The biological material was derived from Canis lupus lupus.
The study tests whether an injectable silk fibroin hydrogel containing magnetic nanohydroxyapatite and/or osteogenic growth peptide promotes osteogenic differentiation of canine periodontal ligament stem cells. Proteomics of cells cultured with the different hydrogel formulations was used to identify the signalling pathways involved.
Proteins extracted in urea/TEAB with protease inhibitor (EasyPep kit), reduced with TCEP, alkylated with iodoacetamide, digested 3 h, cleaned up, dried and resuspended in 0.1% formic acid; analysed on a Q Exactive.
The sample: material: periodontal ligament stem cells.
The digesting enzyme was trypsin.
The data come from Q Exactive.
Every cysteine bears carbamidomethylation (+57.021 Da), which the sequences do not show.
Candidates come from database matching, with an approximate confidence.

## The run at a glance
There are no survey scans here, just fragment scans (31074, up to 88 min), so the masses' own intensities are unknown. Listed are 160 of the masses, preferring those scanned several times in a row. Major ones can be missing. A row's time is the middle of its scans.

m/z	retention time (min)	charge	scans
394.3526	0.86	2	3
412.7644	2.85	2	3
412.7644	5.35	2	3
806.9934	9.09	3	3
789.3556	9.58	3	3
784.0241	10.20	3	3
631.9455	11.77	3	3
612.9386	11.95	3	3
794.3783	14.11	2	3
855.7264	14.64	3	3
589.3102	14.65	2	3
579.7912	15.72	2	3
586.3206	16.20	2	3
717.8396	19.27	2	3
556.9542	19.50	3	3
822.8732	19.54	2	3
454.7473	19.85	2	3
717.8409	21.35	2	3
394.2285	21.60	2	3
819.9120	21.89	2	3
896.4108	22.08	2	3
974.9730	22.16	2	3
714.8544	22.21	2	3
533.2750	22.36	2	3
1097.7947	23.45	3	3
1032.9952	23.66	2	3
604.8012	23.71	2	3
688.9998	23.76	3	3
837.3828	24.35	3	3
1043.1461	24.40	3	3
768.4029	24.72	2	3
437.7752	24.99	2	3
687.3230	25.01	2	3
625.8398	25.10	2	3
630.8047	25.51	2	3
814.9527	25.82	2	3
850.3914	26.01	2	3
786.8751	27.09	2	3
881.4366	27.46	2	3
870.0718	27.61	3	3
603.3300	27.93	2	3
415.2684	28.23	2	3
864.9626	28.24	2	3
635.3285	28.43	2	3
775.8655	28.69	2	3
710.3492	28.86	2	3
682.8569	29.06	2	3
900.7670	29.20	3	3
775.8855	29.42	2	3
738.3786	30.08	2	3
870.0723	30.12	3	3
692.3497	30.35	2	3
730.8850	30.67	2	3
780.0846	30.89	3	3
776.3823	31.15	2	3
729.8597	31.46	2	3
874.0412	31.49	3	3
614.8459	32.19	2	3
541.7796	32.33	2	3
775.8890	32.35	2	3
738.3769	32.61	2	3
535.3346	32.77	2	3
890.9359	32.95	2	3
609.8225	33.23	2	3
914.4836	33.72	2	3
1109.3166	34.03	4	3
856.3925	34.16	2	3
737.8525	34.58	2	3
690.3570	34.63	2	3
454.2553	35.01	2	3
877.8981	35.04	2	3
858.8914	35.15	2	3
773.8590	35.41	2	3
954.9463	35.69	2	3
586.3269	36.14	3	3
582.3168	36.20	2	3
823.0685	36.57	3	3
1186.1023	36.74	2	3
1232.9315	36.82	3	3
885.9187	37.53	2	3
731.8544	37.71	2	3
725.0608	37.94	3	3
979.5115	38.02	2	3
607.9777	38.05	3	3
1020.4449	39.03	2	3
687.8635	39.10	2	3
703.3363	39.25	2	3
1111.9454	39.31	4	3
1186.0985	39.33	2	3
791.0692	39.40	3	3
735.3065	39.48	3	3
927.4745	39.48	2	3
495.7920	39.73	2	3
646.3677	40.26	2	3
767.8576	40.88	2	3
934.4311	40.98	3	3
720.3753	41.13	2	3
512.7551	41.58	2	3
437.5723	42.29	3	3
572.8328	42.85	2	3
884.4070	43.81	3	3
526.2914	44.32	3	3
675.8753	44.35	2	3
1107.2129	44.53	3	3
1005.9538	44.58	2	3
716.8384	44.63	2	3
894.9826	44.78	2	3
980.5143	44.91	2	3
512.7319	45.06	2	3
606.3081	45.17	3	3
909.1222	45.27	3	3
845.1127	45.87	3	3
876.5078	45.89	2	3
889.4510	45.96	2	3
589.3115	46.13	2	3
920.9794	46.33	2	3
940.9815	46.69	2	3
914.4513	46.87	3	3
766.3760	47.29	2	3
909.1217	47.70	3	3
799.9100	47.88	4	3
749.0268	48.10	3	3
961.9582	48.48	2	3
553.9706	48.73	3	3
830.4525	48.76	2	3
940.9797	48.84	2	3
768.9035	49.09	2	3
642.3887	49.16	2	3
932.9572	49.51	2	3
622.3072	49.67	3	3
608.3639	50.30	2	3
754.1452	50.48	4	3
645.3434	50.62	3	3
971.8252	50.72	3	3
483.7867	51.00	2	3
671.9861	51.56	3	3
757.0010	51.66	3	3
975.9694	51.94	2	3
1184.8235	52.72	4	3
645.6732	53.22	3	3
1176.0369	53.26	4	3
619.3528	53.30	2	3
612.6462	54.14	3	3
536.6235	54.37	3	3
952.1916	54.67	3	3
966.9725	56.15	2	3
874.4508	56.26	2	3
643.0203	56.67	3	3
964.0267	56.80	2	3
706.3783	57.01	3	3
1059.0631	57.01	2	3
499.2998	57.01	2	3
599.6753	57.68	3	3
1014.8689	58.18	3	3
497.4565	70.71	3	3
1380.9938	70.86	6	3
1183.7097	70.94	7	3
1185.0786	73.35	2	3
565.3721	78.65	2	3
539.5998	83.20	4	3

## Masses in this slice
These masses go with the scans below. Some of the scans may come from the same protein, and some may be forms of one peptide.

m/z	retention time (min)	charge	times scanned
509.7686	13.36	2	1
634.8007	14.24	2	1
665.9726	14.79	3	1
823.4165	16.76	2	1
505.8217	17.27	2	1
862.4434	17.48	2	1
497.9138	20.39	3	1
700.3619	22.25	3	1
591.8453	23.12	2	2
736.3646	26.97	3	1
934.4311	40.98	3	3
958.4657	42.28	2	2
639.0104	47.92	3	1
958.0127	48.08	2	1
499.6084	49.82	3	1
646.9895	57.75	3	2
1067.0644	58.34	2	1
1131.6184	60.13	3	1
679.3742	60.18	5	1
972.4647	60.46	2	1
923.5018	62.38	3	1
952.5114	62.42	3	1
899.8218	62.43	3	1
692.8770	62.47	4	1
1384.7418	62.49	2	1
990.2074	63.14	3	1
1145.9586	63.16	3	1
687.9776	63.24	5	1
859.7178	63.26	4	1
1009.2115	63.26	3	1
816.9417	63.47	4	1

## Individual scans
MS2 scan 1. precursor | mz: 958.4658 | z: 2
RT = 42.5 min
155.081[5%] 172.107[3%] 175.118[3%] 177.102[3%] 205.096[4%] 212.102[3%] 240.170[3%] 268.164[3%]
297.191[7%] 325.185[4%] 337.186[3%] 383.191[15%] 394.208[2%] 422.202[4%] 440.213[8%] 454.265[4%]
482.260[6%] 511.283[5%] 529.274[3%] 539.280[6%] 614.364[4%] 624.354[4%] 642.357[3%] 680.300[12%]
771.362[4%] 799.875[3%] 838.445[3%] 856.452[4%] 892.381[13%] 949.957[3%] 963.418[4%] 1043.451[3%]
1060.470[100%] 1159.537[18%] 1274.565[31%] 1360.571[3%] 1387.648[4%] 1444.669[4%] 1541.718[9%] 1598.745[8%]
First choice: GFIGPGIDVPAPDMSTGER
Chance of being right: 99%
Protein: Glutamate dehydrogenase 1, mitochondrial (GLUD1, A0A8C0S8K7)
Annotation:
155.08 → internal-GP
175.12 → y1
177.10 → a2
205.10 → b2
212.10 → internal-GPG
268.16 → internal-IGP
325.19 → internal-IGPG
383.19 → internal-PGID
482.26 → internal-PGIDV
529.27 → b6
614.36 → a7
624.35 → b7-H2O
642.36 → b7
680.30 → y6
771.36 → y15²⁺
799.88 → y16²⁺
838.45 → b9-H2O
856.45 → b9
892.38 → y8
963.42 → y9
1043.45 → y10-NH3
1060.47 → y10
1159.54 → y11
1274.57 → y12
1387.65 → y13
1444.67 → y14
1541.72 → y15
1598.75 → y16

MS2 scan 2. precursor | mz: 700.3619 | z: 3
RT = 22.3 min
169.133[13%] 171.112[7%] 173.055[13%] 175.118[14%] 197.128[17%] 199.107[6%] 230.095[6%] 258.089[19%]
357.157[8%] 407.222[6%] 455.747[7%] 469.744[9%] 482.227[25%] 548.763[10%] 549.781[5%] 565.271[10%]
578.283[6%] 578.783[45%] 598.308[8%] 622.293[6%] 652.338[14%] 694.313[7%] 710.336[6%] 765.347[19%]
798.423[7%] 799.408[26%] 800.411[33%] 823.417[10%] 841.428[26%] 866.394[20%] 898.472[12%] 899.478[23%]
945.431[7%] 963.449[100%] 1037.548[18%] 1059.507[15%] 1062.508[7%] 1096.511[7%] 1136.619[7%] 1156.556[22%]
First choice: FGK(carb)HGGTIPVVPTAEFQDR
Chance of being right: 75%
Close rivals: (carb)-FGKHGGTIPVVPTAEFQDR, 15%
The doubt is over which residue is modified.
Protein: Glutamate dehydrogenase 1, mitochondrial (GLUD1, A0A8C0S8K7)
Annotation (top candidate):
169.13 → internal-PV-CO
171.11 → internal-PT-CO
175.12 → y1
197.13 → internal-PV
199.11 → internal-PT
469.74 → b9²⁺
482.23 → y8²⁺
565.27 → y4
694.31 → y5
710.34 → b7-H2O
765.35 → y6
823.42 → b8-H2O
841.43 → b8
866.39 → y7
945.43 → y8-H2O
963.45 → y8
1037.55 → b10
1062.51 → y9
1136.62 → b11

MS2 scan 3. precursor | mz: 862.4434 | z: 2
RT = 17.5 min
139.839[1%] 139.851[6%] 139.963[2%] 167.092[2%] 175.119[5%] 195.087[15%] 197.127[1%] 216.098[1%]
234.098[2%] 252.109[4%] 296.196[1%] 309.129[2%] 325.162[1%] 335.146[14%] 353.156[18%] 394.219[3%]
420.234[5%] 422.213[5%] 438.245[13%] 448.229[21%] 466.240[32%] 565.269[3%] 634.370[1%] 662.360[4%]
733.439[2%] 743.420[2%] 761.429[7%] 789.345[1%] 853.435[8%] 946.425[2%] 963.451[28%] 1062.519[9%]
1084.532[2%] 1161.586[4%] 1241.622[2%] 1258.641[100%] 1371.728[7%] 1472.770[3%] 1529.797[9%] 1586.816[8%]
First choice: HGGTIPVVPTAEFQDR
Chance of being right: 99%
Protein: Glutamate dehydrogenase 1, mitochondrial (GLUD1, A0A8C0S8K7)
Annotation:
167.09 → a2
175.12 → y1
195.09 → b2
197.13 → internal-PV
216.10 → internal-GGT
234.10 → b3-H2O
252.11 → b3
296.20 → internal-PVV
325.16 → a4
335.15 → b4-H2O
353.16 → b4
438.25 → a5
448.23 → b5-H2O
466.24 → b5
565.27 → y4
634.37 → a7
662.36 → b7
733.44 → a8
743.42 → b8-H2O
761.43 → b8
853.44 → precursor-H2O²⁺
946.43 → y8-NH3
963.45 → y8
1062.52 → y9
1161.59 → y10
1241.62 → y11-NH3
1258.64 → y11
1371.73 → y12
1472.77 → y13
1529.80 → y14
1586.82 → y15

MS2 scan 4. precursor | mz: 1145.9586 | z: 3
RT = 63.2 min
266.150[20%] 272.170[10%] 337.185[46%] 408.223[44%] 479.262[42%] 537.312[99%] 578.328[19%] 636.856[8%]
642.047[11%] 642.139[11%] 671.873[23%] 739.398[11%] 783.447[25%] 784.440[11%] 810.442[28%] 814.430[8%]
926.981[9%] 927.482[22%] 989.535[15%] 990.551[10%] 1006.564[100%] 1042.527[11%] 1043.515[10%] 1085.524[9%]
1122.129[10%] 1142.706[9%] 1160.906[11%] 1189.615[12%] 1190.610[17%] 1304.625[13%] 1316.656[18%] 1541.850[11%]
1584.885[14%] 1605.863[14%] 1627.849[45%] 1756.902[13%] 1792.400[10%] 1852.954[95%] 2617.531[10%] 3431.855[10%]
First choice: K(carb)PAAGLSAAPVPPAAAAVPGAPLLDFGSDFVPPAPR
Chance of being right: 35%
Protein: Reticulon (RTN4, A0A8C0T863), if the peptide is right
Annotation:
266.15 → internal-PPA
272.17 → y2
337.19 → internal-PPAA
408.22 → internal-PPAAA
479.26 → internal-PPAAAA
537.31 → y5
671.87 → b15²⁺
783.45 → y7
810.44 → b9
814.43 → y15²⁺
926.98 → y18²⁺
989.54 → b11-NH3
1006.56 → b11
1042.53 → y10
1304.63 → y12
1627.85 → y15
1852.95 → y18

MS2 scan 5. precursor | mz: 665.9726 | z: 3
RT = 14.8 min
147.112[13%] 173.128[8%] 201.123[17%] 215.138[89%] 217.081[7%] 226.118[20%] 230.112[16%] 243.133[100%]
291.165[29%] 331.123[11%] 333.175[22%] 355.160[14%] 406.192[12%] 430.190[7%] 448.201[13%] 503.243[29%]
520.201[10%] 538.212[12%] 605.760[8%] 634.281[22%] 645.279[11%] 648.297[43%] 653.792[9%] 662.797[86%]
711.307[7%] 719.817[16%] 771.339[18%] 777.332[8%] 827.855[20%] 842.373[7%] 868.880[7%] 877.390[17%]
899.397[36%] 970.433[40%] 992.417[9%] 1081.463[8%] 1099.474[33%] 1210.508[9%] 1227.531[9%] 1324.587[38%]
First choice: LEVTDNPQEAGAHWDGEK
Chance of being right: 99%
Protein: Matrix remodeling-associated protein 8 (MXRA8, A0A8P0NKC9)
Annotation:
147.11 → y1
173.13 → internal-VT-CO
201.12 → internal-VT
215.14 → a2
217.08 → internal-TD
226.12 → internal-PQ
243.13 → b2
331.12 → internal-TDN
333.18 → y3
355.16 → internal-PQE
430.19 → y4-H2O
448.20 → y4
605.76 → y11-NH3²⁺
634.28 → y5
653.79 → y12-H2O²⁺
662.80 → y12²⁺
711.31 → y13-NH3²⁺
719.82 → y13²⁺
771.34 → y6
777.33 → y14²⁺
827.86 → y15²⁺
842.37 → y7
868.88 → y16-NH3²⁺
877.39 → y16²⁺
899.40 → y8
970.43 → y9
1081.46 → y10-H2O
1099.47 → y10
1210.51 → y11-NH3
1227.53 → y11
1324.59 → y12

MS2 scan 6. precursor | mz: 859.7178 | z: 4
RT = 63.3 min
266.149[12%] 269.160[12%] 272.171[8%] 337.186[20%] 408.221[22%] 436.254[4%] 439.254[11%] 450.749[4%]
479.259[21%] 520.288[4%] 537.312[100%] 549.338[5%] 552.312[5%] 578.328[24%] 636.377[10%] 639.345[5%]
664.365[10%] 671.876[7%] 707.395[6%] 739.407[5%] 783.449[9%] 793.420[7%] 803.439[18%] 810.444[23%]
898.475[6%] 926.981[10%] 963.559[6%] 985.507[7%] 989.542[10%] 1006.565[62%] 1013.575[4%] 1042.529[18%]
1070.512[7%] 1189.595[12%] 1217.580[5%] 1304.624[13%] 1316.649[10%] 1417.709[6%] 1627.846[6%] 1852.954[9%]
First choice: K(carb)PAAGLSAAPVPPAAAAVPGAPLLDFGSDFVPPAPR
Chance of being right: 45%
Close rivals: (carb)-KPAAGLSAAPVPPAAAAVPGAPLLDFGSDFVPPAPR, 15%
The doubt is over which residue is modified.
Protein: Reticulon (RTN4, A0A8C0T863), if the peptide is right
Annotation (top candidate):
266.15 → internal-PPA
269.16 → b2
272.17 → y2
337.19 → internal-PPAA
408.22 → internal-PPAAA
436.25 → internal-PGAPL
439.25 → internal-PLLD
479.26 → internal-PPAAAA
520.29 → y5-NH3
537.31 → y5
549.34 → internal-PGAPLL
552.31 → b12²⁺
636.38 → y6
671.88 → b15²⁺
707.40 → b16²⁺
739.41 → b8
783.45 → y7
793.42 → b9-NH3
810.44 → b9
898.48 → y8
926.98 → y18²⁺
985.51 → y9
989.54 → b11-NH3
1006.57 → b11
1042.53 → y10
1189.60 → y11
1304.62 → y12
1417.71 → y13
1627.85 → y15
1852.95 → y18

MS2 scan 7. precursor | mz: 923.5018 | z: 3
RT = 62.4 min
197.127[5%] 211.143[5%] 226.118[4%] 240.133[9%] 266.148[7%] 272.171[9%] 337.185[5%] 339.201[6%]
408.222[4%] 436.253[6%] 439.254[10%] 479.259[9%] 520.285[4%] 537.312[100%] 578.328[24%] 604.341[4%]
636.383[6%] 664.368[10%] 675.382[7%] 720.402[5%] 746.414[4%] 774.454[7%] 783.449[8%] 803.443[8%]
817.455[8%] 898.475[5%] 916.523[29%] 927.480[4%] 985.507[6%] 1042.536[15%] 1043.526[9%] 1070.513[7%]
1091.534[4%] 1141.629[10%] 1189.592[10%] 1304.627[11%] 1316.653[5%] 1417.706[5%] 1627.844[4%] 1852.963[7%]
First choice: AAPVPPAAAAVPGAPLLDFGSDFVPPAPR
Chance of being right: 99%
Protein: Reticulon (RTN4, A0A8C0T863)
Annotation:
197.13 → internal-PV
211.14 → internal-PL
226.12 → internal-PGA
240.13 → b3
266.15 → internal-PPA
272.17 → y2
337.19 → internal-PPAA
339.20 → b4
408.22 → internal-PPAAA
436.25 → b5
439.25 → internal-PLLD
479.26 → internal-PPAAAA
520.29 → y5-NH3
537.31 → y5
604.34 → b7
636.38 → y6
675.38 → b8
746.41 → b9
783.45 → y7
817.46 → b10
898.48 → y8
916.52 → b11
985.51 → y9
1042.54 → y10
1141.63 → b14
1189.59 → y11
1304.63 → y12
1417.71 → y13
1627.84 → y15
1852.96 → y18

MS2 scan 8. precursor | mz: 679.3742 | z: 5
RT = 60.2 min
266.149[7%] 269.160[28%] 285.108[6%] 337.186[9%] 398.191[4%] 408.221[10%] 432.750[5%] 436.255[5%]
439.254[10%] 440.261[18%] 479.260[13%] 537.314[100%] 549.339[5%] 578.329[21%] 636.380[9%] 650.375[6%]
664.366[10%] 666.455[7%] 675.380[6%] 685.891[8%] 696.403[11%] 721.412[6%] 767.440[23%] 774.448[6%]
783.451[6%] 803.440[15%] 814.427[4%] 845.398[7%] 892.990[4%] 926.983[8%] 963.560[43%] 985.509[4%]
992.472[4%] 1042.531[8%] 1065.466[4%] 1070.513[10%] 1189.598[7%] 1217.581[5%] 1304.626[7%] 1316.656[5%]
Relative to scan 7, this peptide measures about 624.35 Da heavier. Shared peaks include that scan's y5, y6, y7, y9, y10, y11 and y12. Shifted by that mass: that scan's b4 to 963.56 (b11 here).
First choice: KPAAGLSAAPVPPAAAAVPGAPLLDFGSDFVPPAPR
Chance of being right: 90%
Protein: Reticulon (RTN4, A0A8C0T863)
Annotation:
266.15 → internal-PPA
269.16 → y5²⁺
337.19 → internal-PPAA
408.22 → b5-NH3
432.75 → b10²⁺
436.26 → internal-PGAPL
439.25 → internal-PLLD
440.26 → y4
479.26 → internal-PPAAAA
537.31 → y5
549.34 → internal-PGAPLL
636.38 → y6
650.38 → b15²⁺
685.89 → b16²⁺
696.40 → b8
721.41 → b17²⁺
767.44 → b9
783.45 → y7
814.43 → y15²⁺
926.98 → y18²⁺
963.56 → b11
985.51 → y9
1042.53 → y10
1189.60 → y11
1304.63 → y12

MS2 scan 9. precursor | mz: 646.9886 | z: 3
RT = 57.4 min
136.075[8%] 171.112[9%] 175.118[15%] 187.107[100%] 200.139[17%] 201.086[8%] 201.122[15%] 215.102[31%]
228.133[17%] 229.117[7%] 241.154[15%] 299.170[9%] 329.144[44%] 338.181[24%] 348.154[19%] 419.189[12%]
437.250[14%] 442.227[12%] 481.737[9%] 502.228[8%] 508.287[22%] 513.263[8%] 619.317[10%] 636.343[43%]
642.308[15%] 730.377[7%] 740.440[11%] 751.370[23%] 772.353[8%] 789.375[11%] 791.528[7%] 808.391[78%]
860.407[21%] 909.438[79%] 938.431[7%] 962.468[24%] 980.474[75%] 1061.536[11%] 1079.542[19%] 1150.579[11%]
First choice: DVNLAEFAVATGDQAVYR
Chance of being right: 99%
Protein: Matrix remodeling-associated protein 8 (MXRA8, A0A8P0NKC9)
Annotation:
136.08 → imm Y
171.11 → internal-AV
175.12 → y1
187.11 → a2
200.14 → internal-NL-CO
201.09 → internal-AE
215.10 → b2
228.13 → internal-NL
299.17 → internal-NLA
329.14 → b3
338.18 → y2
348.15 → internal-AEF
419.19 → internal-AEFA
437.25 → y3
442.23 → b4
481.74 → y9-H2O²⁺
508.29 → y4
513.26 → b5
619.32 → y5-NH3
636.34 → y5
642.31 → b6
751.37 → y6
772.35 → b7-NH3
789.38 → b7
808.39 → y7
860.41 → b8
909.44 → y8
962.47 → y9-H2O
980.47 → y9
1061.54 → y10-H2O
1079.54 → y10
1150.58 → y11

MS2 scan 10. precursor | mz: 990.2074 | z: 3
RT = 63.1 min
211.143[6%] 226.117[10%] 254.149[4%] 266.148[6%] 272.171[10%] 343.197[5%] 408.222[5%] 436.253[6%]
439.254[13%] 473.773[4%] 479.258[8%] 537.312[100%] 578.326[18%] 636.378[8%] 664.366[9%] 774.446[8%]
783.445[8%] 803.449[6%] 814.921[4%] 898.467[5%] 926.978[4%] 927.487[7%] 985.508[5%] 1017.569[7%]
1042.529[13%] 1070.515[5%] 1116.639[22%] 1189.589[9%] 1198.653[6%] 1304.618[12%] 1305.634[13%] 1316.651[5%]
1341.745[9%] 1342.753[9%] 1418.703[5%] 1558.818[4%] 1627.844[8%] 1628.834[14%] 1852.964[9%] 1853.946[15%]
Compared with scan 7, the neutral mass is about 200.12 Da heavier. The peaks in common include that scan's y7, y8, y9, y10, y11, y12, y15 and y18. Moved by the same mass: scan 7's b5 to 636.38 (b7 here), b10 to 1017.57 (b12 here), b11 to 1116.64 (b13 here), b14 to 1341.75 (b16 here).
First choice: LSAAPVPPAAAAVPGAPLLDFGSDFVPPAPR
Chance of being right: 90%
Protein: Reticulon (RTN4, A0A8C0T863)
Annotation:
211.14 → internal-PL
226.12 → internal-PGA
254.15 → b3-H2O
266.15 → internal-PPA
272.17 → y2
343.20 → b4
408.22 → internal-PPAAA
436.25 → internal-PGAPL
439.25 → internal-PLLD
479.26 → internal-PPAAAA
537.31 → y5
636.38 → b7
783.45 → y7
898.47 → y8
926.98 → y18²⁺
927.49 → y18²⁺ iso1
985.51 → y9
1017.57 → b12
1042.53 → y10
1116.64 → b13
1189.59 → y11
1304.62 → y12
1341.75 → b16
1342.75 → b16 iso1
1627.84 → y15
1628.83 → y15 iso1
1852.96 → y18

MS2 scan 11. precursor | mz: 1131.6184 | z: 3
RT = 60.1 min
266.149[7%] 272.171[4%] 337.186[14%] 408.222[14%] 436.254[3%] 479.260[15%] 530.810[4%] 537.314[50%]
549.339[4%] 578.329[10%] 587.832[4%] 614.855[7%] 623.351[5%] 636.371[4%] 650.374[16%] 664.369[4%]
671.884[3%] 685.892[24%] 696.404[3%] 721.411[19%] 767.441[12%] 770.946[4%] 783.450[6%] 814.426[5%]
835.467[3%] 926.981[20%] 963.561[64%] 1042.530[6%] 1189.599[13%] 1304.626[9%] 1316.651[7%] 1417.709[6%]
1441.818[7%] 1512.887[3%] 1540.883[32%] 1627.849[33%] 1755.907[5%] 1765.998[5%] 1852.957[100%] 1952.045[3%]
Same neutral mass as scan 8, in a different charge state and at about the same time. Shared peaks include that scan's b17²⁺, y5, y7, y10, y11, y12, y15²⁺ and y18²⁺.
First choice: KPAAGLSAAPVPPAAAAVPGAPLLDFGSDFVPPAPR
Chance of being right: 99%
Protein: Reticulon (RTN4, A0A8C0T863)
Annotation:
266.15 → internal-PPA
272.17 → y2
337.19 → internal-PPAA
408.22 → b5-NH3
436.25 → internal-PGAPL
479.26 → internal-PPAAAA
530.81 → b12²⁺
537.31 → y5
549.34 → internal-PGAPLL
614.86 → b14²⁺
650.37 → b15²⁺
685.89 → b16²⁺
696.40 → b8
721.41 → b17²⁺
767.44 → b9
770.95 → b18²⁺
783.45 → y7
814.43 → y15²⁺
926.98 → y18²⁺
963.56 → b11
1042.53 → y10
1189.60 → y11
1304.63 → y12
1417.71 → y13
1441.82 → b17
1512.89 → a18
1540.88 → b18
1627.85 → y15
1755.91 → y17
1766.00 → b21
1852.96 → y18

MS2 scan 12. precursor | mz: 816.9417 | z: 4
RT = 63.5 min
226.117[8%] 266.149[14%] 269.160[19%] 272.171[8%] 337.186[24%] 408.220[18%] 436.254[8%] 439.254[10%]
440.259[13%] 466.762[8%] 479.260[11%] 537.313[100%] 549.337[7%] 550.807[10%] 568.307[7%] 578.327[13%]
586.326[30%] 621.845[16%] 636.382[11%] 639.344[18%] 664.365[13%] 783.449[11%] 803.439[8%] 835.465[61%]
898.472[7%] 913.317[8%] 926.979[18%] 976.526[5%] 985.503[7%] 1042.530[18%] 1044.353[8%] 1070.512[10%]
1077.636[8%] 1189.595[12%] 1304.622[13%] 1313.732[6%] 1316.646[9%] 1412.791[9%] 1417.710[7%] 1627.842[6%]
Against scan 11, the neutral mass is about 128.10 Da lighter. The peaks in common include scan 11's y5, y7, y10, y11, y12, y13, y15 and y18²⁺. Shifted by that mass: scan 11's b8 to 568.31 (b7 here), b9 to 639.34 (b8 here), b11 to 835.47 (b10 here), b18 to 1412.79 (b17 here).
First choice: PAAGLSAAPVPPAAAAVPGAPLLDFGSDFVPPAPR
Chance of being right: 99%
Protein: Reticulon (RTN4, A0A8C0T863)
Annotation:
226.12 → internal-PGA
266.15 → internal-PPA
269.16 → y5²⁺
272.17 → y2
337.19 → internal-PPAA
408.22 → internal-PPAAA
436.25 → internal-PGAPL
439.25 → internal-PLLD
440.26 → y4
479.26 → b6-H2O
537.31 → y5
549.34 → internal-PGAPLL
568.31 → b7
586.33 → internal-PLLDF
636.38 → y6
639.34 → b8
783.45 → y7
835.47 → b10
898.47 → y8
926.98 → y18²⁺
985.50 → y9
1042.53 → y10
1189.60 → y11
1304.62 → y12
1412.79 → b17
1417.71 → y13
1627.84 → y15

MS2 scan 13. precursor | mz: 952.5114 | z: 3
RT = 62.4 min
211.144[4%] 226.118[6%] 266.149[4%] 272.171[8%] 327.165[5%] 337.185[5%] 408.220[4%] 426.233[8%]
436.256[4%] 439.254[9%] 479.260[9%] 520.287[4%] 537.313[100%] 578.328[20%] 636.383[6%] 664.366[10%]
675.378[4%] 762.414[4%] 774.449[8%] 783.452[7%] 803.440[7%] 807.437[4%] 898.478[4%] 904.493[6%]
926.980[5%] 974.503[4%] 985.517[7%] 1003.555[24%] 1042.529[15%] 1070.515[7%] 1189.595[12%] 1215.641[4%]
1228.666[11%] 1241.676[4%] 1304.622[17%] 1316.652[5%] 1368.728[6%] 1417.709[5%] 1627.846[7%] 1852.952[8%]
Relative to scan 7, this peptide measures about 87.03 Da heavier. Shared peaks include scan 7's y7, y8, y10, y11, y12, y13, y15 and y18. Shifted by that mass: that scan's b3 to 327.17 (b4 here), b4 to 426.23 (b5 here), b8 to 762.41 (b9 here), b10 to 904.49 (b11 here), b11 to 1003.56 (b12 here).
First choice: SAAPVPPAAAAVPGAPLLDFGSDFVPPAPR
Chance of being right: 99%
Protein: Reticulon (RTN4, A0A8C0T863)
Annotation:
211.14 → internal-PL
226.12 → internal-PGA
266.15 → internal-PPA
272.17 → y2
327.17 → b4
337.19 → internal-PPAA
408.22 → b5-H2O
426.23 → b5
436.26 → internal-PGAPL
439.25 → internal-PLLD
479.26 → internal-PPAAAA
520.29 → y5-NH3
537.31 → y5
636.38 → y6
762.41 → b9
783.45 → y7
898.48 → y8
904.49 → b11
926.98 → y18²⁺
1003.56 → b12
1042.53 → y10
1189.60 → y11
1215.64 → y25²⁺
1228.67 → b15
1304.62 → y12
1417.71 → y13
1627.85 → y15
1852.95 → y18

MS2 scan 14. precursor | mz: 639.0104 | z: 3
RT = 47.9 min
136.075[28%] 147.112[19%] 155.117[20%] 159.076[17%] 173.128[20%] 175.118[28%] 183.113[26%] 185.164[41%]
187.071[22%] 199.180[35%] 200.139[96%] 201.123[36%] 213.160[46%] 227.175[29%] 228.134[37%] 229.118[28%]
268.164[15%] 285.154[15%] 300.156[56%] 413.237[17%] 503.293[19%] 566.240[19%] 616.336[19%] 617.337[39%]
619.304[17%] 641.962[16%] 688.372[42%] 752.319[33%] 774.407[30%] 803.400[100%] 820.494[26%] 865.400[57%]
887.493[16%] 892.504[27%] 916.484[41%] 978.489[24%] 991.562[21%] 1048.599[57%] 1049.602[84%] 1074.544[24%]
First choice: VLILDDATSALDANSQLR
Chance of being right: 90%
Protein: Antigen peptide transporter 1 (TAP1, Q5W414)
Annotation:
175.12 → y1
185.16 → a2
213.16 → b2
300.16 → internal-ALD
503.29 → y4
617.34 → y5
688.37 → y6
803.40 → y7
916.48 → y8
1074.54 → y10

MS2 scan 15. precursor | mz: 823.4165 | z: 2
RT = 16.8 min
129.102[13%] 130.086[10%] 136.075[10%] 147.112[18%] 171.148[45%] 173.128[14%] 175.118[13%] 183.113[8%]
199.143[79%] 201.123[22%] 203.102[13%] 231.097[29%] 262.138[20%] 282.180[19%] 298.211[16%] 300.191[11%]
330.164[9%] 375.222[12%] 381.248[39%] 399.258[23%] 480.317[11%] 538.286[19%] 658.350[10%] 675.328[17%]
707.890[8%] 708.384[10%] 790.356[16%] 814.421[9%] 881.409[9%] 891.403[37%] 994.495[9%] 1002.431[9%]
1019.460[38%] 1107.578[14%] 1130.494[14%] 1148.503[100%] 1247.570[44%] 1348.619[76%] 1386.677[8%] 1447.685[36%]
First choice: VVVTVEQTDEELER
Chance of being right: 99%
Protein: Serine palmitoyltransferase 1 (SPTLC1, A0A8C0MMP0)
Annotation:
171.15 → a2
173.13 → internal-VT-CO
175.12 → y1
183.11 → internal-VT-H2O
199.14 → b2
201.12 → internal-VT
282.18 → internal-VVT-H2O
298.21 → b3
300.19 → internal-VVT
381.25 → b4-H2O
399.26 → b4
480.32 → b5-H2O
675.33 → y5
790.36 → y6
891.40 → y7
1002.43 → y8-NH3
1019.46 → y8
1130.49 → y9-H2O
1148.50 → y9
1247.57 → y10
1348.62 → y11
1447.69 → y12
Further peaks fit a co-eluting peptide: TEVSNNHVLIYLDK, 2+, precursor 822.93. Ions: y1 147.11, b2 231.10, y2 262.14, b3 330.16, y3 375.22, y4 538.29, b8 881.41, b9 994.50, b10 1107.58

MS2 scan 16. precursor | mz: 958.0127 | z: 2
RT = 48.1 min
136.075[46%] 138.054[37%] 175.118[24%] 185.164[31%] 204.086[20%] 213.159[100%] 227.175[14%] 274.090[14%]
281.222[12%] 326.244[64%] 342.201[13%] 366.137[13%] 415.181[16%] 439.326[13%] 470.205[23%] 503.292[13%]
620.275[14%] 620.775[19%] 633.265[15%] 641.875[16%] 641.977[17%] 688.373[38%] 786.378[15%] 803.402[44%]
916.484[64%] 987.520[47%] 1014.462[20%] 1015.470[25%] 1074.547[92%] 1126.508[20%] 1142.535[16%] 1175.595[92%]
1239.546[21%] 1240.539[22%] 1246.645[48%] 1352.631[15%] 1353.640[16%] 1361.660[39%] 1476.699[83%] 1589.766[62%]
Same neutral mass as scan 14, at another charge and at about the same time. Shared peaks include scan 14's b2, y1, y4, y6, y7, y8 and y10.
First choice: VLILDDATSALDANSQLR
Chance of being right: 99%
Protein: Antigen peptide transporter 1 (TAP1, Q5W414)
Annotation:
175.12 → y1
185.16 → a2
213.16 → b2
227.18 → internal-LI
326.24 → b3
342.20 → internal-ILD
415.18 → internal-LDDA
439.33 → b4
503.29 → y4
688.37 → y6
786.38 → y7-NH3
803.40 → y7
916.48 → y8
987.52 → y9
1074.55 → y10
1175.60 → y11
1246.65 → y12
1361.66 → y13
1476.70 → y14
1589.77 → y15

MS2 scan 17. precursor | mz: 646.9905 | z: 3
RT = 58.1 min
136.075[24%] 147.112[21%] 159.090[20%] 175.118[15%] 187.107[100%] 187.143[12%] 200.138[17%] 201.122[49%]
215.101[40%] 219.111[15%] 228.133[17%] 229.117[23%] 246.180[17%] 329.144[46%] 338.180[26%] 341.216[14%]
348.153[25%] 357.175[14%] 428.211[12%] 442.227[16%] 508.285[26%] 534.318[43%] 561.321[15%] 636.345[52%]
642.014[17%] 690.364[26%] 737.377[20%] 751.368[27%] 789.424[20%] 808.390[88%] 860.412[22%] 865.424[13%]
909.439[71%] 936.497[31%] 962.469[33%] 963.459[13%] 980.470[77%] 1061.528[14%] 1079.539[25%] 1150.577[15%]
The same precursor as scan 9. The peaks in common include that scan's y4, y5, y6, y7, y8, y9, y10 and y11.
First choice: DVNLAEFAVATGDQAVYR
Chance of being right: 99%
Protein: Matrix remodeling-associated protein 8 (MXRA8, A0A8P0NKC9)
Annotation:
136.08 → imm Y
175.12 → y1
187.11 → a2
200.14 → internal-NL-CO
215.10 → b2
219.11 → internal-FA
228.13 → internal-NL
329.14 → b3
338.18 → y2
348.15 → internal-AEF
428.21 → internal-NLAE
442.23 → b4
508.29 → y4
636.35 → y5
751.37 → y6
808.39 → y7
860.41 → b8
909.44 → y8
962.47 → y9-H2O
980.47 → y9
1061.53 → y10-H2O
1079.54 → y10
1150.58 → y11

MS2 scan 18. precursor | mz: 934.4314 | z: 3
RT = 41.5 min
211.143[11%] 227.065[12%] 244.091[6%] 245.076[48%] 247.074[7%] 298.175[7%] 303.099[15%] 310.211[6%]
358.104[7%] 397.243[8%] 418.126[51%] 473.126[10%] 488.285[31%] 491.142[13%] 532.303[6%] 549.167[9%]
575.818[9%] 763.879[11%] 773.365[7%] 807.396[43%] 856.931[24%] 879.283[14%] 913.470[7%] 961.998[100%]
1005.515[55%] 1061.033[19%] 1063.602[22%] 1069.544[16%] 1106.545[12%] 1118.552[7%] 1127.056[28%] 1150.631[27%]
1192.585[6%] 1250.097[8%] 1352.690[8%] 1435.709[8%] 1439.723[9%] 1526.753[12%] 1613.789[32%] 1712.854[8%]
First choice: (ac)-MEDMDQSPLVSSSSDSPPRPQPPFK
Chance of being right: 99%
Protein: Reticulon (RTN4, A0A8C0T863)
Annotation:
211.14 → internal-PL
227.07 → internal-ED-H2O
244.09 → internal-DQ
245.08 → internal-ED
247.07 → internal-DM
298.18 → internal-SPL
303.10 → b2
310.21 → internal-PLV
397.24 → internal-SPLV
418.13 → b3
488.29 → y4
491.14 → internal-EDMD
532.30 → y9²⁺
549.17 → b4
575.82 → y10²⁺
763.88 → y14²⁺
807.40 → y15²⁺
856.93 → y16²⁺
879.28 → b7
913.47 → y17²⁺
962.00 → y18²⁺
1005.52 → y19²⁺
1061.03 → y20-NH3²⁺
1063.60 → y9
1069.54 → y20²⁺
1118.55 → y21-NH3²⁺
1127.06 → y21²⁺
1150.63 → y10
1192.59 → y22²⁺
1250.10 → y23²⁺
1352.69 → y12
1439.72 → y13
1526.75 → y14
1613.79 → y15
1712.85 → y16

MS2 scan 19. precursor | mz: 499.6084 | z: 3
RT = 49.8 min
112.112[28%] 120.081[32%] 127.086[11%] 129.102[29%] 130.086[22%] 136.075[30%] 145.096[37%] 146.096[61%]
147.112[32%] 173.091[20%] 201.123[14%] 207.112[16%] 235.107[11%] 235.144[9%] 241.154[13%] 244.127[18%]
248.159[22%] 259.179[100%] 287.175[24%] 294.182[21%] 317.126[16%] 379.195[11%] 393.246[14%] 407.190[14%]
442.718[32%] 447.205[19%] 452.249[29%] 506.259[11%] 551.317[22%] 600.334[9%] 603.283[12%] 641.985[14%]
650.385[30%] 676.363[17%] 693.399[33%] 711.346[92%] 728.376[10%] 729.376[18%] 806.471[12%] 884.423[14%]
First choice: TAAYVNAIEK(carb)VFK
Chance of being right: 90%
Protein: Glutamate dehydrogenase 1, mitochondrial (GLUD1, A0A8C0S8K7)
Annotation:
120.08 → imm F
129.10 → y1-H2O
130.09 → y1-NH3
136.08 → imm Y
145.10 → a2
147.11 → y1
173.09 → b2
244.13 → b3
294.18 → y2
379.20 → a4
393.25 → y3
407.19 → b4
506.26 → b5
676.36 → y5-NH3
693.40 → y5
806.47 → y6

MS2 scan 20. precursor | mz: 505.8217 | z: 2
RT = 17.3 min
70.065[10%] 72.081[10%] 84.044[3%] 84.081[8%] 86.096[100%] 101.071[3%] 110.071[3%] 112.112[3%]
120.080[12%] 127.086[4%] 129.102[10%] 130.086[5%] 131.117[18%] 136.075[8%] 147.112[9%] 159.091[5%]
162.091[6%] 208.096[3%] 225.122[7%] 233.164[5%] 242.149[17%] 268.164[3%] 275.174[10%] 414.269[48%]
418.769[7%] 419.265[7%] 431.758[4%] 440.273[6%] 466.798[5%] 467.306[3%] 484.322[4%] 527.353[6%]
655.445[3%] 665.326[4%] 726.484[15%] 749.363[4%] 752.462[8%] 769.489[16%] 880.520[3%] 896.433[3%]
First choice: IQAK(carb)IPGLK
Chance of being right: 85%
Protein: Reticulon (RTN4, A0A8C0T863)
Annotation:
70.07 → imm P
84.04 → imm Q-NH3
84.08 → imm K-NH3
86.10 → imm L/I
101.07 → imm Q
129.10 → y1-H2O
130.09 → y1-NH3
147.11 → y1
225.12 → b2-NH3
242.15 → b2
268.16 → internal-IPG
414.27 → y4
527.35 → y5
752.46 → y7-NH3
769.49 → y7
880.52 → y8-NH3

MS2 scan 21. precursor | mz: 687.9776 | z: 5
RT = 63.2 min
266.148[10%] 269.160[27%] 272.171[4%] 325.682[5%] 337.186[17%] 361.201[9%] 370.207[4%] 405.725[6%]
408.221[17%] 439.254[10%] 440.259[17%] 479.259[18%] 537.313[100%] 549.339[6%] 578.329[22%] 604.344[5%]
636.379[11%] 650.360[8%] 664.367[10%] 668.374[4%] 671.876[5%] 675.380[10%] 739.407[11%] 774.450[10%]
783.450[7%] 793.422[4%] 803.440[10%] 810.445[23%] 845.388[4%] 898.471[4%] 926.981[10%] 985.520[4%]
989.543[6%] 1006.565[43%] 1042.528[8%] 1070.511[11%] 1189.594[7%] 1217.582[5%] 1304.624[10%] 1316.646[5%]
First choice: K(carb)PAAGLSAAPVPPAAAAVPGAPLLDFGSDFVPPAPR
Chance of being right: 25%
Close rivals: (carb)-KPAAGLSAAPVPPAAAAVPGAPLLDFGSDFVPPAPR, 5%
The doubt is over which residue is modified.
Protein: Reticulon (RTN4, A0A8C0T863), if the peptide is right
Annotation (top candidate):
266.15 → internal-PPA
269.16 → b2
272.17 → y2
325.68 → b7-H2O²⁺
337.19 → internal-PPAA
361.20 → b8-H2O²⁺
370.21 → b8²⁺
405.73 → b9²⁺
408.22 → internal-PPAAA
439.25 → internal-PLLD
440.26 → y4
479.26 → internal-PPAAAA
537.31 → y5
549.34 → internal-PGAPLL
636.38 → y6
650.36 → b7-H2O
668.37 → b7
671.88 → b15²⁺
739.41 → b8
783.45 → y7
793.42 → b9-NH3
810.45 → b9
898.47 → y8
926.98 → y18²⁺
989.54 → b11-NH3
1006.57 → b11
1042.53 → y10
1189.59 → y11
1304.62 → y12

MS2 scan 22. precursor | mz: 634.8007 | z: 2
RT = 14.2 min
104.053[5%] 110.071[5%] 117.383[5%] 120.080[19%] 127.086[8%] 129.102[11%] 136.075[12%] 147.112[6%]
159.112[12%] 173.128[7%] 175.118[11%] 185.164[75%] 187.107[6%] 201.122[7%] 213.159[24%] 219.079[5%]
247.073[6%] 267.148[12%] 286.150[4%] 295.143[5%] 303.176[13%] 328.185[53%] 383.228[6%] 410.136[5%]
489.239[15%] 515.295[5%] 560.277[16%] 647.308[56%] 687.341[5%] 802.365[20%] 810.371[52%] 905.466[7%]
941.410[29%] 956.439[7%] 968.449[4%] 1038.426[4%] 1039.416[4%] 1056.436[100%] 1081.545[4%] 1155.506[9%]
First choice: LVDMYSAGEQR
Chance of being right: 99%
Protein: Matrix remodeling-associated protein 8 (MXRA8, A0A8P0NKC9)
Annotation:
104.05 → imm M
136.08 → imm Y
175.12 → y1
185.16 → a2
213.16 → b2
219.08 → internal-DM-CO
247.07 → internal-DM
286.15 → y2-NH3
303.18 → y2
328.19 → b3
410.14 → internal-DMY
489.24 → y4
560.28 → y5
647.31 → y6
810.37 → y7
941.41 → y8
1038.43 → y9-H2O
1039.42 → y9-NH3
1056.44 → y9
1155.51 → y10

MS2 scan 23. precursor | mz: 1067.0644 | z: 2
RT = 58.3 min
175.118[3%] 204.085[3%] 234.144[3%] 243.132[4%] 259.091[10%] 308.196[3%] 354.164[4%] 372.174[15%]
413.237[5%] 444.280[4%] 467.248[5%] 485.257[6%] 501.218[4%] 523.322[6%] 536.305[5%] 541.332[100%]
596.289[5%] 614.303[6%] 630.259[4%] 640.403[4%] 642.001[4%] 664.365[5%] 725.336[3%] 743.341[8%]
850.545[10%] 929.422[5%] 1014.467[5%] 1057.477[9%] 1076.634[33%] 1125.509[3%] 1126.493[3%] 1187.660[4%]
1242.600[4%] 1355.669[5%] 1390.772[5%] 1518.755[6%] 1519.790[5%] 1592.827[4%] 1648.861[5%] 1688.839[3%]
First choice: EELIEEWQPEPLVPPISK
Chance of being right: 99%
Protein: Serine palmitoyltransferase 1 (SPTLC1, A0A8C0MMP0)
Annotation:
234.14 → y2
243.13 → internal-EL
259.09 → b2
308.20 → internal-PPI
354.16 → b3-H2O
372.17 → b3
444.28 → y4
467.25 → b4-H2O
485.26 → b4
523.32 → y5-H2O
536.31 → internal-PEPLV
541.33 → y5
596.29 → b5-H2O
614.30 → b5
640.40 → y6
725.34 → b6-H2O
743.34 → b6
850.55 → y8
929.42 → b7
1057.48 → b8
1076.63 → y10
1187.66 → y11-NH3
1390.77 → y12
1519.79 → y13
1648.86 → y14

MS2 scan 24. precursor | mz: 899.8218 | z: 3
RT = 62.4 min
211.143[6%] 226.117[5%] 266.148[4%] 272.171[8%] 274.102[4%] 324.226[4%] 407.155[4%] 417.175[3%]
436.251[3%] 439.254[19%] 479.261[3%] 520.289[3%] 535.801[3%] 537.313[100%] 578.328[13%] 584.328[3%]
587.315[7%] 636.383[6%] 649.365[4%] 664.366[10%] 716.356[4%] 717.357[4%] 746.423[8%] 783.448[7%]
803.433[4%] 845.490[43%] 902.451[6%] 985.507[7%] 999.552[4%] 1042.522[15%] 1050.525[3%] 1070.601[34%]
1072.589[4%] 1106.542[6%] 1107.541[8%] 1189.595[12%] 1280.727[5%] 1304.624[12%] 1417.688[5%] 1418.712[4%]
Relative to scan 7, the neutral mass is about 71.04 Da lighter. Recurring here: that scan's y5, y6, y7, y9, y10, y11, y12 and y13. Moved by the same mass: scan 7's b10 to 746.42 (b9 here), b11 to 845.49 (b10 here), b14 to 1070.60 (b13 here).
First choice: APVPPAAAAVPGAPLLDFGSDFVPPAPR
Chance of being right: 90%
Protein: Reticulon (RTN4, A0A8C0T863)
Annotation:
211.14 → internal-PL
226.12 → internal-PGA
266.15 → internal-PPA
272.17 → y2
324.23 → internal-PLL
407.16 → internal-DFGS
436.25 → internal-PGAPL
439.25 → internal-PLLD
479.26 → internal-PPAAAA
520.29 → y5-NH3
537.31 → y5
636.38 → y6
746.42 → b9
783.45 → y7
845.49 → b10
985.51 → y9
999.55 → b12
1042.52 → y10
1070.60 → b13
1189.60 → y11
1280.73 → b15
1304.62 → y12
1417.69 → y13

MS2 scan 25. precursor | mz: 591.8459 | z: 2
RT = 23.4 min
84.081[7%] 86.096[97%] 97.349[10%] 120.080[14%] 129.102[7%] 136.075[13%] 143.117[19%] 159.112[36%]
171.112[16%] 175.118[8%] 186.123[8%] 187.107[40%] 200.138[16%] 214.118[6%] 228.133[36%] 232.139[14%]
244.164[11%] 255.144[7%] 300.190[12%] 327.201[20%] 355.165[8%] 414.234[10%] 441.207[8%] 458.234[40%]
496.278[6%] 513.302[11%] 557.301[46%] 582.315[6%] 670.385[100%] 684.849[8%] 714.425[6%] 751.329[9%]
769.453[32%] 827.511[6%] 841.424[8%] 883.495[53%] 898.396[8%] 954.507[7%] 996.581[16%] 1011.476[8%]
First choice: SVINVIVPEGR
Chance of being right: 99%
Protein: Matrix remodeling-associated protein 8 (MXRA8, A0A8P0NKC9)
Annotation:
86.10 → imm L/I
159.11 → a2
175.12 → y1
186.12 → internal-NV-CO
187.11 → b2
200.14 → internal-IN-CO
214.12 → internal-NV
228.13 → internal-IN
232.14 → y2
300.19 → b3
327.20 → internal-VIN
414.23 → b4
441.21 → y4-NH3
458.23 → y4
496.28 → b5-NH3
513.30 → b5
557.30 → y5
670.39 → y6
769.45 → y7
883.50 → y8
996.58 → y9

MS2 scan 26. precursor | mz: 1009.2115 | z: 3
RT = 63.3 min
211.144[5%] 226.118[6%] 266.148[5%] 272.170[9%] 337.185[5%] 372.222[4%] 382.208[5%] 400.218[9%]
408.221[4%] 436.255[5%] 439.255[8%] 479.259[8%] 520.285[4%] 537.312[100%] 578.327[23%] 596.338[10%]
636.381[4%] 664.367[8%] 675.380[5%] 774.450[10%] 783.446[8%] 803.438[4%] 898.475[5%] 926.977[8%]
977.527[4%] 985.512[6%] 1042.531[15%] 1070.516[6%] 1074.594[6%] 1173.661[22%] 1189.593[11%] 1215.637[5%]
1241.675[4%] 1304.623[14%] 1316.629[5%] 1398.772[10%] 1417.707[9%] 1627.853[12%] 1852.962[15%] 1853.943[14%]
Against scan 10, this peptide measures about 57.01 Da heavier. The peaks in common include that scan's y8, y9, y10, y11, y12, y15, y18 and y18²⁺. Moved by the same mass: that scan's b4 to 400.22 (b5 here), b12 to 1074.59 (b13 here), b13 to 1173.66 (b14 here), b16 to 1398.77 (b17 here).
First choice: GLSAAPVPPAAAAVPGAPLLDFGSDFVPPAPR
Chance of being right: 90%
Protein: Reticulon (RTN4, A0A8C0T863)
Annotation:
211.14 → internal-PL
226.12 → internal-PGA
266.15 → internal-PPA
272.17 → y2
337.19 → internal-PPAA
372.22 → a5
382.21 → b5-H2O
400.22 → b5
408.22 → internal-PPAAA
436.26 → internal-PGAPL
439.26 → internal-PLLD
479.26 → b6-H2O
520.29 → y5-NH3
537.31 → y5
578.33 → b7-H2O
596.34 → b7
636.38 → y6
675.38 → b8-H2O
783.45 → y7
898.48 → y8
926.98 → y18²⁺
985.51 → y9
1042.53 → y10
1074.59 → b13
1173.66 → b14
1189.59 → y11
1215.64 → y25²⁺
1304.62 → y12
1398.77 → b17
1417.71 → y13
1627.85 → y15
1852.96 → y18

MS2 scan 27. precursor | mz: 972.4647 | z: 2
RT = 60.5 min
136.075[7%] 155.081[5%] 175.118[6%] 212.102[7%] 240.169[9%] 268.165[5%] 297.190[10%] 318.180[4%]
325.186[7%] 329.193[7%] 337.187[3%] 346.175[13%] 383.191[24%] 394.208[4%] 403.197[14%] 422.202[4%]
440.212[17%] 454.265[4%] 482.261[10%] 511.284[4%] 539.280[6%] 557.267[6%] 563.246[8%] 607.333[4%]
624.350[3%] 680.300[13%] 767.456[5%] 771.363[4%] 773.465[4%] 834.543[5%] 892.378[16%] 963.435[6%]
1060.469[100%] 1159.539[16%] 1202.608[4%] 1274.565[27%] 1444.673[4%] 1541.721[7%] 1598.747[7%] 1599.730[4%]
Compared with scan 1, the neutral mass is about 28.00 Da heavier. The peaks in common include that scan's y8, y10, y11, y12, y14, y15, y15²⁺ and y16. Moved by the same mass: that scan's b6 to 557.27.
First choice: (fo)-GFIGPGIDVPAPDMSTGER
Chance of being right: 85%
Protein: Glutamate dehydrogenase 1, mitochondrial (GLUD1, A0A8C0S8K7)
Annotation:
155.08 → internal-GP
175.12 → y1
212.10 → internal-GPG
268.17 → internal-IGP
318.18 → a3
325.19 → internal-IGPG
346.18 → b3
383.19 → internal-PGID
403.20 → b4
482.26 → internal-PGIDV
557.27 → b6
680.30 → y6
771.36 → y15²⁺
892.38 → y8
1060.47 → y10
1159.54 → y11
1274.57 → y12
1444.67 → y14
1541.72 → y15
1598.75 → y16

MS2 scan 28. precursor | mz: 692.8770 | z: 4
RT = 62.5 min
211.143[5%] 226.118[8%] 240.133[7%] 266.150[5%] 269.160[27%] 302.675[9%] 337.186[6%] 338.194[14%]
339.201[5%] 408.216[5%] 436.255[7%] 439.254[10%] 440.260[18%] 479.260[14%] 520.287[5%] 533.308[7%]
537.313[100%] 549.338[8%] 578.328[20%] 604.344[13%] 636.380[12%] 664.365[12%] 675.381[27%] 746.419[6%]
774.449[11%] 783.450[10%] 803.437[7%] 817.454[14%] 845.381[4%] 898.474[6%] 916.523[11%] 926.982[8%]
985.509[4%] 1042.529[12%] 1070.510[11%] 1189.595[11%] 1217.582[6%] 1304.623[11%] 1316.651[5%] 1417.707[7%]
Same neutral mass as scan 7, in a different charge state and at about the same time. The peaks in common include that scan's y6, y7, y8, y9, y10, y11, y12 and y13.
First choice: AAPVPPAAAAVPGAPLLDFGSDFVPPAPR
Chance of being right: 99%
Protein: Reticulon (RTN4, A0A8C0T863)
Annotation:
211.14 → internal-PL
226.12 → internal-PGA
240.13 → b3
266.15 → internal-PPA
269.16 → y5²⁺
337.19 → internal-PPAA
339.20 → b4
436.26 → b5
439.25 → internal-PLLD
440.26 → y4
479.26 → internal-PPAAAA
520.29 → y5-NH3
533.31 → b6
537.31 → y5
549.34 → internal-PGAPLL
604.34 → b7
636.38 → y6
675.38 → b8
746.42 → b9
783.45 → y7
817.45 → b10
898.47 → y8
916.52 → b11
926.98 → y18²⁺
985.51 → y9
1042.53 → y10
1189.60 → y11
1304.62 → y12
1417.71 → y13

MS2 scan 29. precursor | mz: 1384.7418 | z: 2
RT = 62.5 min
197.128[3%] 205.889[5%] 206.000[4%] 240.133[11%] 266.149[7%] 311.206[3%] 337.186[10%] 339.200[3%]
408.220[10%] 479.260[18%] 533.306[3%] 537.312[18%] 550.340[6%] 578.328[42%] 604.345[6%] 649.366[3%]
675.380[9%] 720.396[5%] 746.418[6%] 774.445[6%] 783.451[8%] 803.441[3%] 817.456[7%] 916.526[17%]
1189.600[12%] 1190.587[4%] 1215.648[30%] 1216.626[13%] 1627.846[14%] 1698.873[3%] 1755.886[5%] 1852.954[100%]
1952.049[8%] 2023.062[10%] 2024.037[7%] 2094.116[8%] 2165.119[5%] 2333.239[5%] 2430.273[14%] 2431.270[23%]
Same neutral mass as scan 28, at another charge and at about the same time. Recurring here: scan 28's b7, b8, b9, b10, b11, y5, y7 and y11.
First choice: AAPVPPAAAAVPGAPLLDFGSDFVPPAPR
Chance of being right: 99%
Protein: Reticulon (RTN4, A0A8C0T863)
Annotation:
197.13 → internal-PV
240.13 → b3
266.15 → internal-PPA
311.21 → a4
337.19 → internal-PPAA
339.20 → b4
408.22 → internal-PPAAA
479.26 → internal-PPAAAA
533.31 → b6
537.31 → y5
604.35 → b7
675.38 → b8
746.42 → b9
783.45 → y7
817.46 → b10
916.53 → b11
1189.60 → y11
1215.65 → y25²⁺
1627.85 → y15
1698.87 → y16
1755.89 → y17
1852.95 → y18
1952.05 → y19
2023.06 → y20
2094.12 → y21
2165.12 → y22
2333.24 → y24
2430.27 → y25
2431.27 → y25 iso1

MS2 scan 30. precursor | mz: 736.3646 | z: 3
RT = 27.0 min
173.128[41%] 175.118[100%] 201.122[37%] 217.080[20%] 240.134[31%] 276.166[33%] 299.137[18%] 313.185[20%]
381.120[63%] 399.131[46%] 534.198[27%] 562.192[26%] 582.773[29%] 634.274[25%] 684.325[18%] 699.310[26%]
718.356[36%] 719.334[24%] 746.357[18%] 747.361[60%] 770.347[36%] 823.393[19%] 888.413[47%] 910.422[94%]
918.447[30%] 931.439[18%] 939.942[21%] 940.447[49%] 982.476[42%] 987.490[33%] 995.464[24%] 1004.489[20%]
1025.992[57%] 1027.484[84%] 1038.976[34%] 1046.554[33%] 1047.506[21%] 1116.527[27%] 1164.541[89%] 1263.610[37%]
First choice: ISGASEK(carb)DIVHSGLAYTMER
Chance of being right: 50%
Close rivals: (carb)-ISGASEKDIVHSGLAYTMER, 35%
The doubt is over which residue is modified.
Protein: Glutamate dehydrogenase 1, mitochondrial (GLUD1, A0A8C0S8K7)
Annotation (top candidate):
173.13 → a2
175.12 → y1
201.12 → b2
217.08 → internal-SE
240.13 → b3-H2O
582.77 → y10²⁺
699.31 → y5
746.36 → y13²⁺
770.35 → y6
823.39 → y14-NH3²⁺
931.44 → y16-NH3²⁺
939.94 → y16²⁺
940.45 → y8
995.46 → y18-NH3²⁺
1027.48 → y9
1038.98 → y19-NH3²⁺
1047.51 → y19²⁺
1164.54 → y10
1263.61 → y11

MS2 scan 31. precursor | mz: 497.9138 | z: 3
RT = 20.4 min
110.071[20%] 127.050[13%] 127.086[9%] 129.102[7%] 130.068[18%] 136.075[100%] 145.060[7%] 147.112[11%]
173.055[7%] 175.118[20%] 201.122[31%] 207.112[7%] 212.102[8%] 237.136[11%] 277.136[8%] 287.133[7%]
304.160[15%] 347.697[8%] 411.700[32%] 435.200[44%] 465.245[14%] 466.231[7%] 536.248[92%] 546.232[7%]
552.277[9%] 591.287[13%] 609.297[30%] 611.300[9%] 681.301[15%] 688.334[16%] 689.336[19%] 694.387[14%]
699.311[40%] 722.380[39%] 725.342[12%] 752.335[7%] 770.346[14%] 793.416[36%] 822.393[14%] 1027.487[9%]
First choice: DIVHSGLAYTMER
Chance of being right: 65%
Close rivals: DLVHSGLAYTMER, 30%
These differ only by I and L, which have the same mass.
Protein: Glutamate dehydrogenase 1, mitochondrial (GLUD1, A0A8C0S8K7)
Annotation (top candidate):
110.07 → imm H
127.05 → internal-SG-H2O
136.08 → imm Y
145.06 → internal-SG
175.12 → y1
201.12 → a2
237.14 → internal-VH
287.13 → y2-NH3
304.16 → y2
435.20 → y3
465.25 → b4
536.25 → y4
552.28 → b5
591.29 → b6-H2O
609.30 → b6
681.30 → y5-H2O
694.39 → a7
699.31 → y5
722.38 → b7
752.34 → y6-H2O
770.35 → y6
793.42 → b8
1027.49 → y9

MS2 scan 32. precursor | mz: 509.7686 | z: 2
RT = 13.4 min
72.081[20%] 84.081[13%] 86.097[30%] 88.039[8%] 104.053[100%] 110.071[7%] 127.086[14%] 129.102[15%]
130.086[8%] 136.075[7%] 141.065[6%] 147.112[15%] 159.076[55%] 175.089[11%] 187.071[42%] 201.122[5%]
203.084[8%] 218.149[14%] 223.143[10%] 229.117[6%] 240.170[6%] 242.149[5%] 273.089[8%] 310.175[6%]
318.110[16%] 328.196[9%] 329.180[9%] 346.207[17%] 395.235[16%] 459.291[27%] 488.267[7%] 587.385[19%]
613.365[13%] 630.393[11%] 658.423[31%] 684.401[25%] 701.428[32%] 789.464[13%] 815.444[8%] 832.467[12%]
First choice: DAMAK(carb)IQAK
Chance of being right: 90%
Protein: Reticulon (RTN4, A0A8C0T863)
Annotation:
84.08 → imm K-NH3
86.10 → imm L/I
88.04 → a1
104.05 → imm M
129.10 → y1-H2O
130.09 → y1-NH3
147.11 → y1
159.08 → a2
175.09 → internal-AM-CO
187.07 → b2
201.12 → y2-NH3
203.08 → internal-AM
218.15 → y2
242.15 → internal-IQ
318.11 → b3
328.20 → y3-H2O
329.18 → y3-NH3
346.21 → y3
459.29 → y4
613.37 → y5-NH3
630.39 → y5
684.40 → y6-NH3
701.43 → y6
815.44 → y7-NH3
832.47 → y7

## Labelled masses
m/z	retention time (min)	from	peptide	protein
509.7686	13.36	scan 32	DAMAK(carb)IQAK	RTN4
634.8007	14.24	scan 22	LVDMYSAGEQR	MXRA8
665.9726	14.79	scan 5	LEVTDNPQEAGAHWDGEK	MXRA8
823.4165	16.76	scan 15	VVVTVEQTDEELER	SPTLC1
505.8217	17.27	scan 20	IQAK(carb)IPGLK	RTN4
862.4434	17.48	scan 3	HGGTIPVVPTAEFQDR	GLUD1
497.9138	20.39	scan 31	DIVHSGLAYTMER (I or L uncertain)	GLUD1
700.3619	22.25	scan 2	FGK(carb)HGGTIPVVPTAEFQDR (site uncertain)	GLUD1
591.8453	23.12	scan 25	SVINVIVPEGR	MXRA8
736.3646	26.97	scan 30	ISGASEK(carb)DIVHSGLAYTMER (site uncertain)	GLUD1
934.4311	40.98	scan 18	(ac)-MEDMDQSPLVSSSSDSPPRPQPPFK	RTN4
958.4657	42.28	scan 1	GFIGPGIDVPAPDMSTGER	GLUD1
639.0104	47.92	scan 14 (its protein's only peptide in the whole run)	VLILDDATSALDANSQLR	TAP1 (rests on one peptide)
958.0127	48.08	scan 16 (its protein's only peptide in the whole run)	VLILDDATSALDANSQLR	TAP1 (rests on one peptide)
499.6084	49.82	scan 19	TAAYVNAIEK(carb)VFK	GLUD1
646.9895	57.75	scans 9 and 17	DVNLAEFAVATGDQAVYR	MXRA8
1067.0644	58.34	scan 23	EELIEEWQPEPLVPPISK	SPTLC1
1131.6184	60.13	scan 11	KPAAGLSAAPVPPAAAAVPGAPLLDFGSDFVPPAPR	RTN4
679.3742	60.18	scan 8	KPAAGLSAAPVPPAAAAVPGAPLLDFGSDFVPPAPR	RTN4
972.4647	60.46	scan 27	(fo)-GFIGPGIDVPAPDMSTGER	GLUD1
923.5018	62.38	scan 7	AAPVPPAAAAVPGAPLLDFGSDFVPPAPR	RTN4
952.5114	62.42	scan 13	SAAPVPPAAAAVPGAPLLDFGSDFVPPAPR	RTN4
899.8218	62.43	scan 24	APVPPAAAAVPGAPLLDFGSDFVPPAPR	RTN4
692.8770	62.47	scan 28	AAPVPPAAAAVPGAPLLDFGSDFVPPAPR	RTN4
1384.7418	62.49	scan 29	AAPVPPAAAAVPGAPLLDFGSDFVPPAPR	RTN4
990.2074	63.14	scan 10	LSAAPVPPAAAAVPGAPLLDFGSDFVPPAPR	RTN4
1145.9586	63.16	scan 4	K(carb)PAAGLSAAPVPPAAAAVPGAPLLDFGSDFVPPAPR (only a guess)	RTN4, if the peptide is right
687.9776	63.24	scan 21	K(carb)PAAGLSAAPVPPAAAAVPGAPLLDFGSDFVPPAPR (only a guess)	RTN4, if the peptide is right
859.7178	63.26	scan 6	K(carb)PAAGLSAAPVPPAAAAVPGAPLLDFGSDFVPPAPR (only a guess)	RTN4, if the peptide is right
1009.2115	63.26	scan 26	GLSAAPVPPAAAAVPGAPLLDFGSDFVPPAPR	RTN4
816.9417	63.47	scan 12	PAAGLSAAPVPPAAAAVPGAPLLDFGSDFVPPAPR	RTN4

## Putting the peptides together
- Scans 1, 2, 3, 19, 27, 30 and 31: 6 peptides of Glutamate dehydrogenase 1, mitochondrial (GLUD1, A0A8C0S8K7). These scans cover residues 211-229, 476-514 and 534-546 of its 556 residues.
- Scans 5, 9, 17, 22 and 25: 4 peptides of Matrix remodeling-associated protein 8 (MXRA8, A0A8P0NKC9). These scans cover residues 89-99, 155-172, 326-336 and 386-403 of its 453 residues.
- Scans 7, 8, 10, 11, 12, 13, 18, 20, 24, 26, 28, 29 and 32: 10 peptides of Reticulon (RTN4, A0A8C0T863). These scans cover residues 1-25, 60-95 and 1181-1194 of its 1198 residues. Scans 4, 6 and 21 may belong here too.
- Scans 15 and 23: 2 peptides of Serine palmitoyltransferase 1 (SPTLC1, A0A8C0MMP0). These scans cover residues 58-75 and 446-459 of its 473 residues.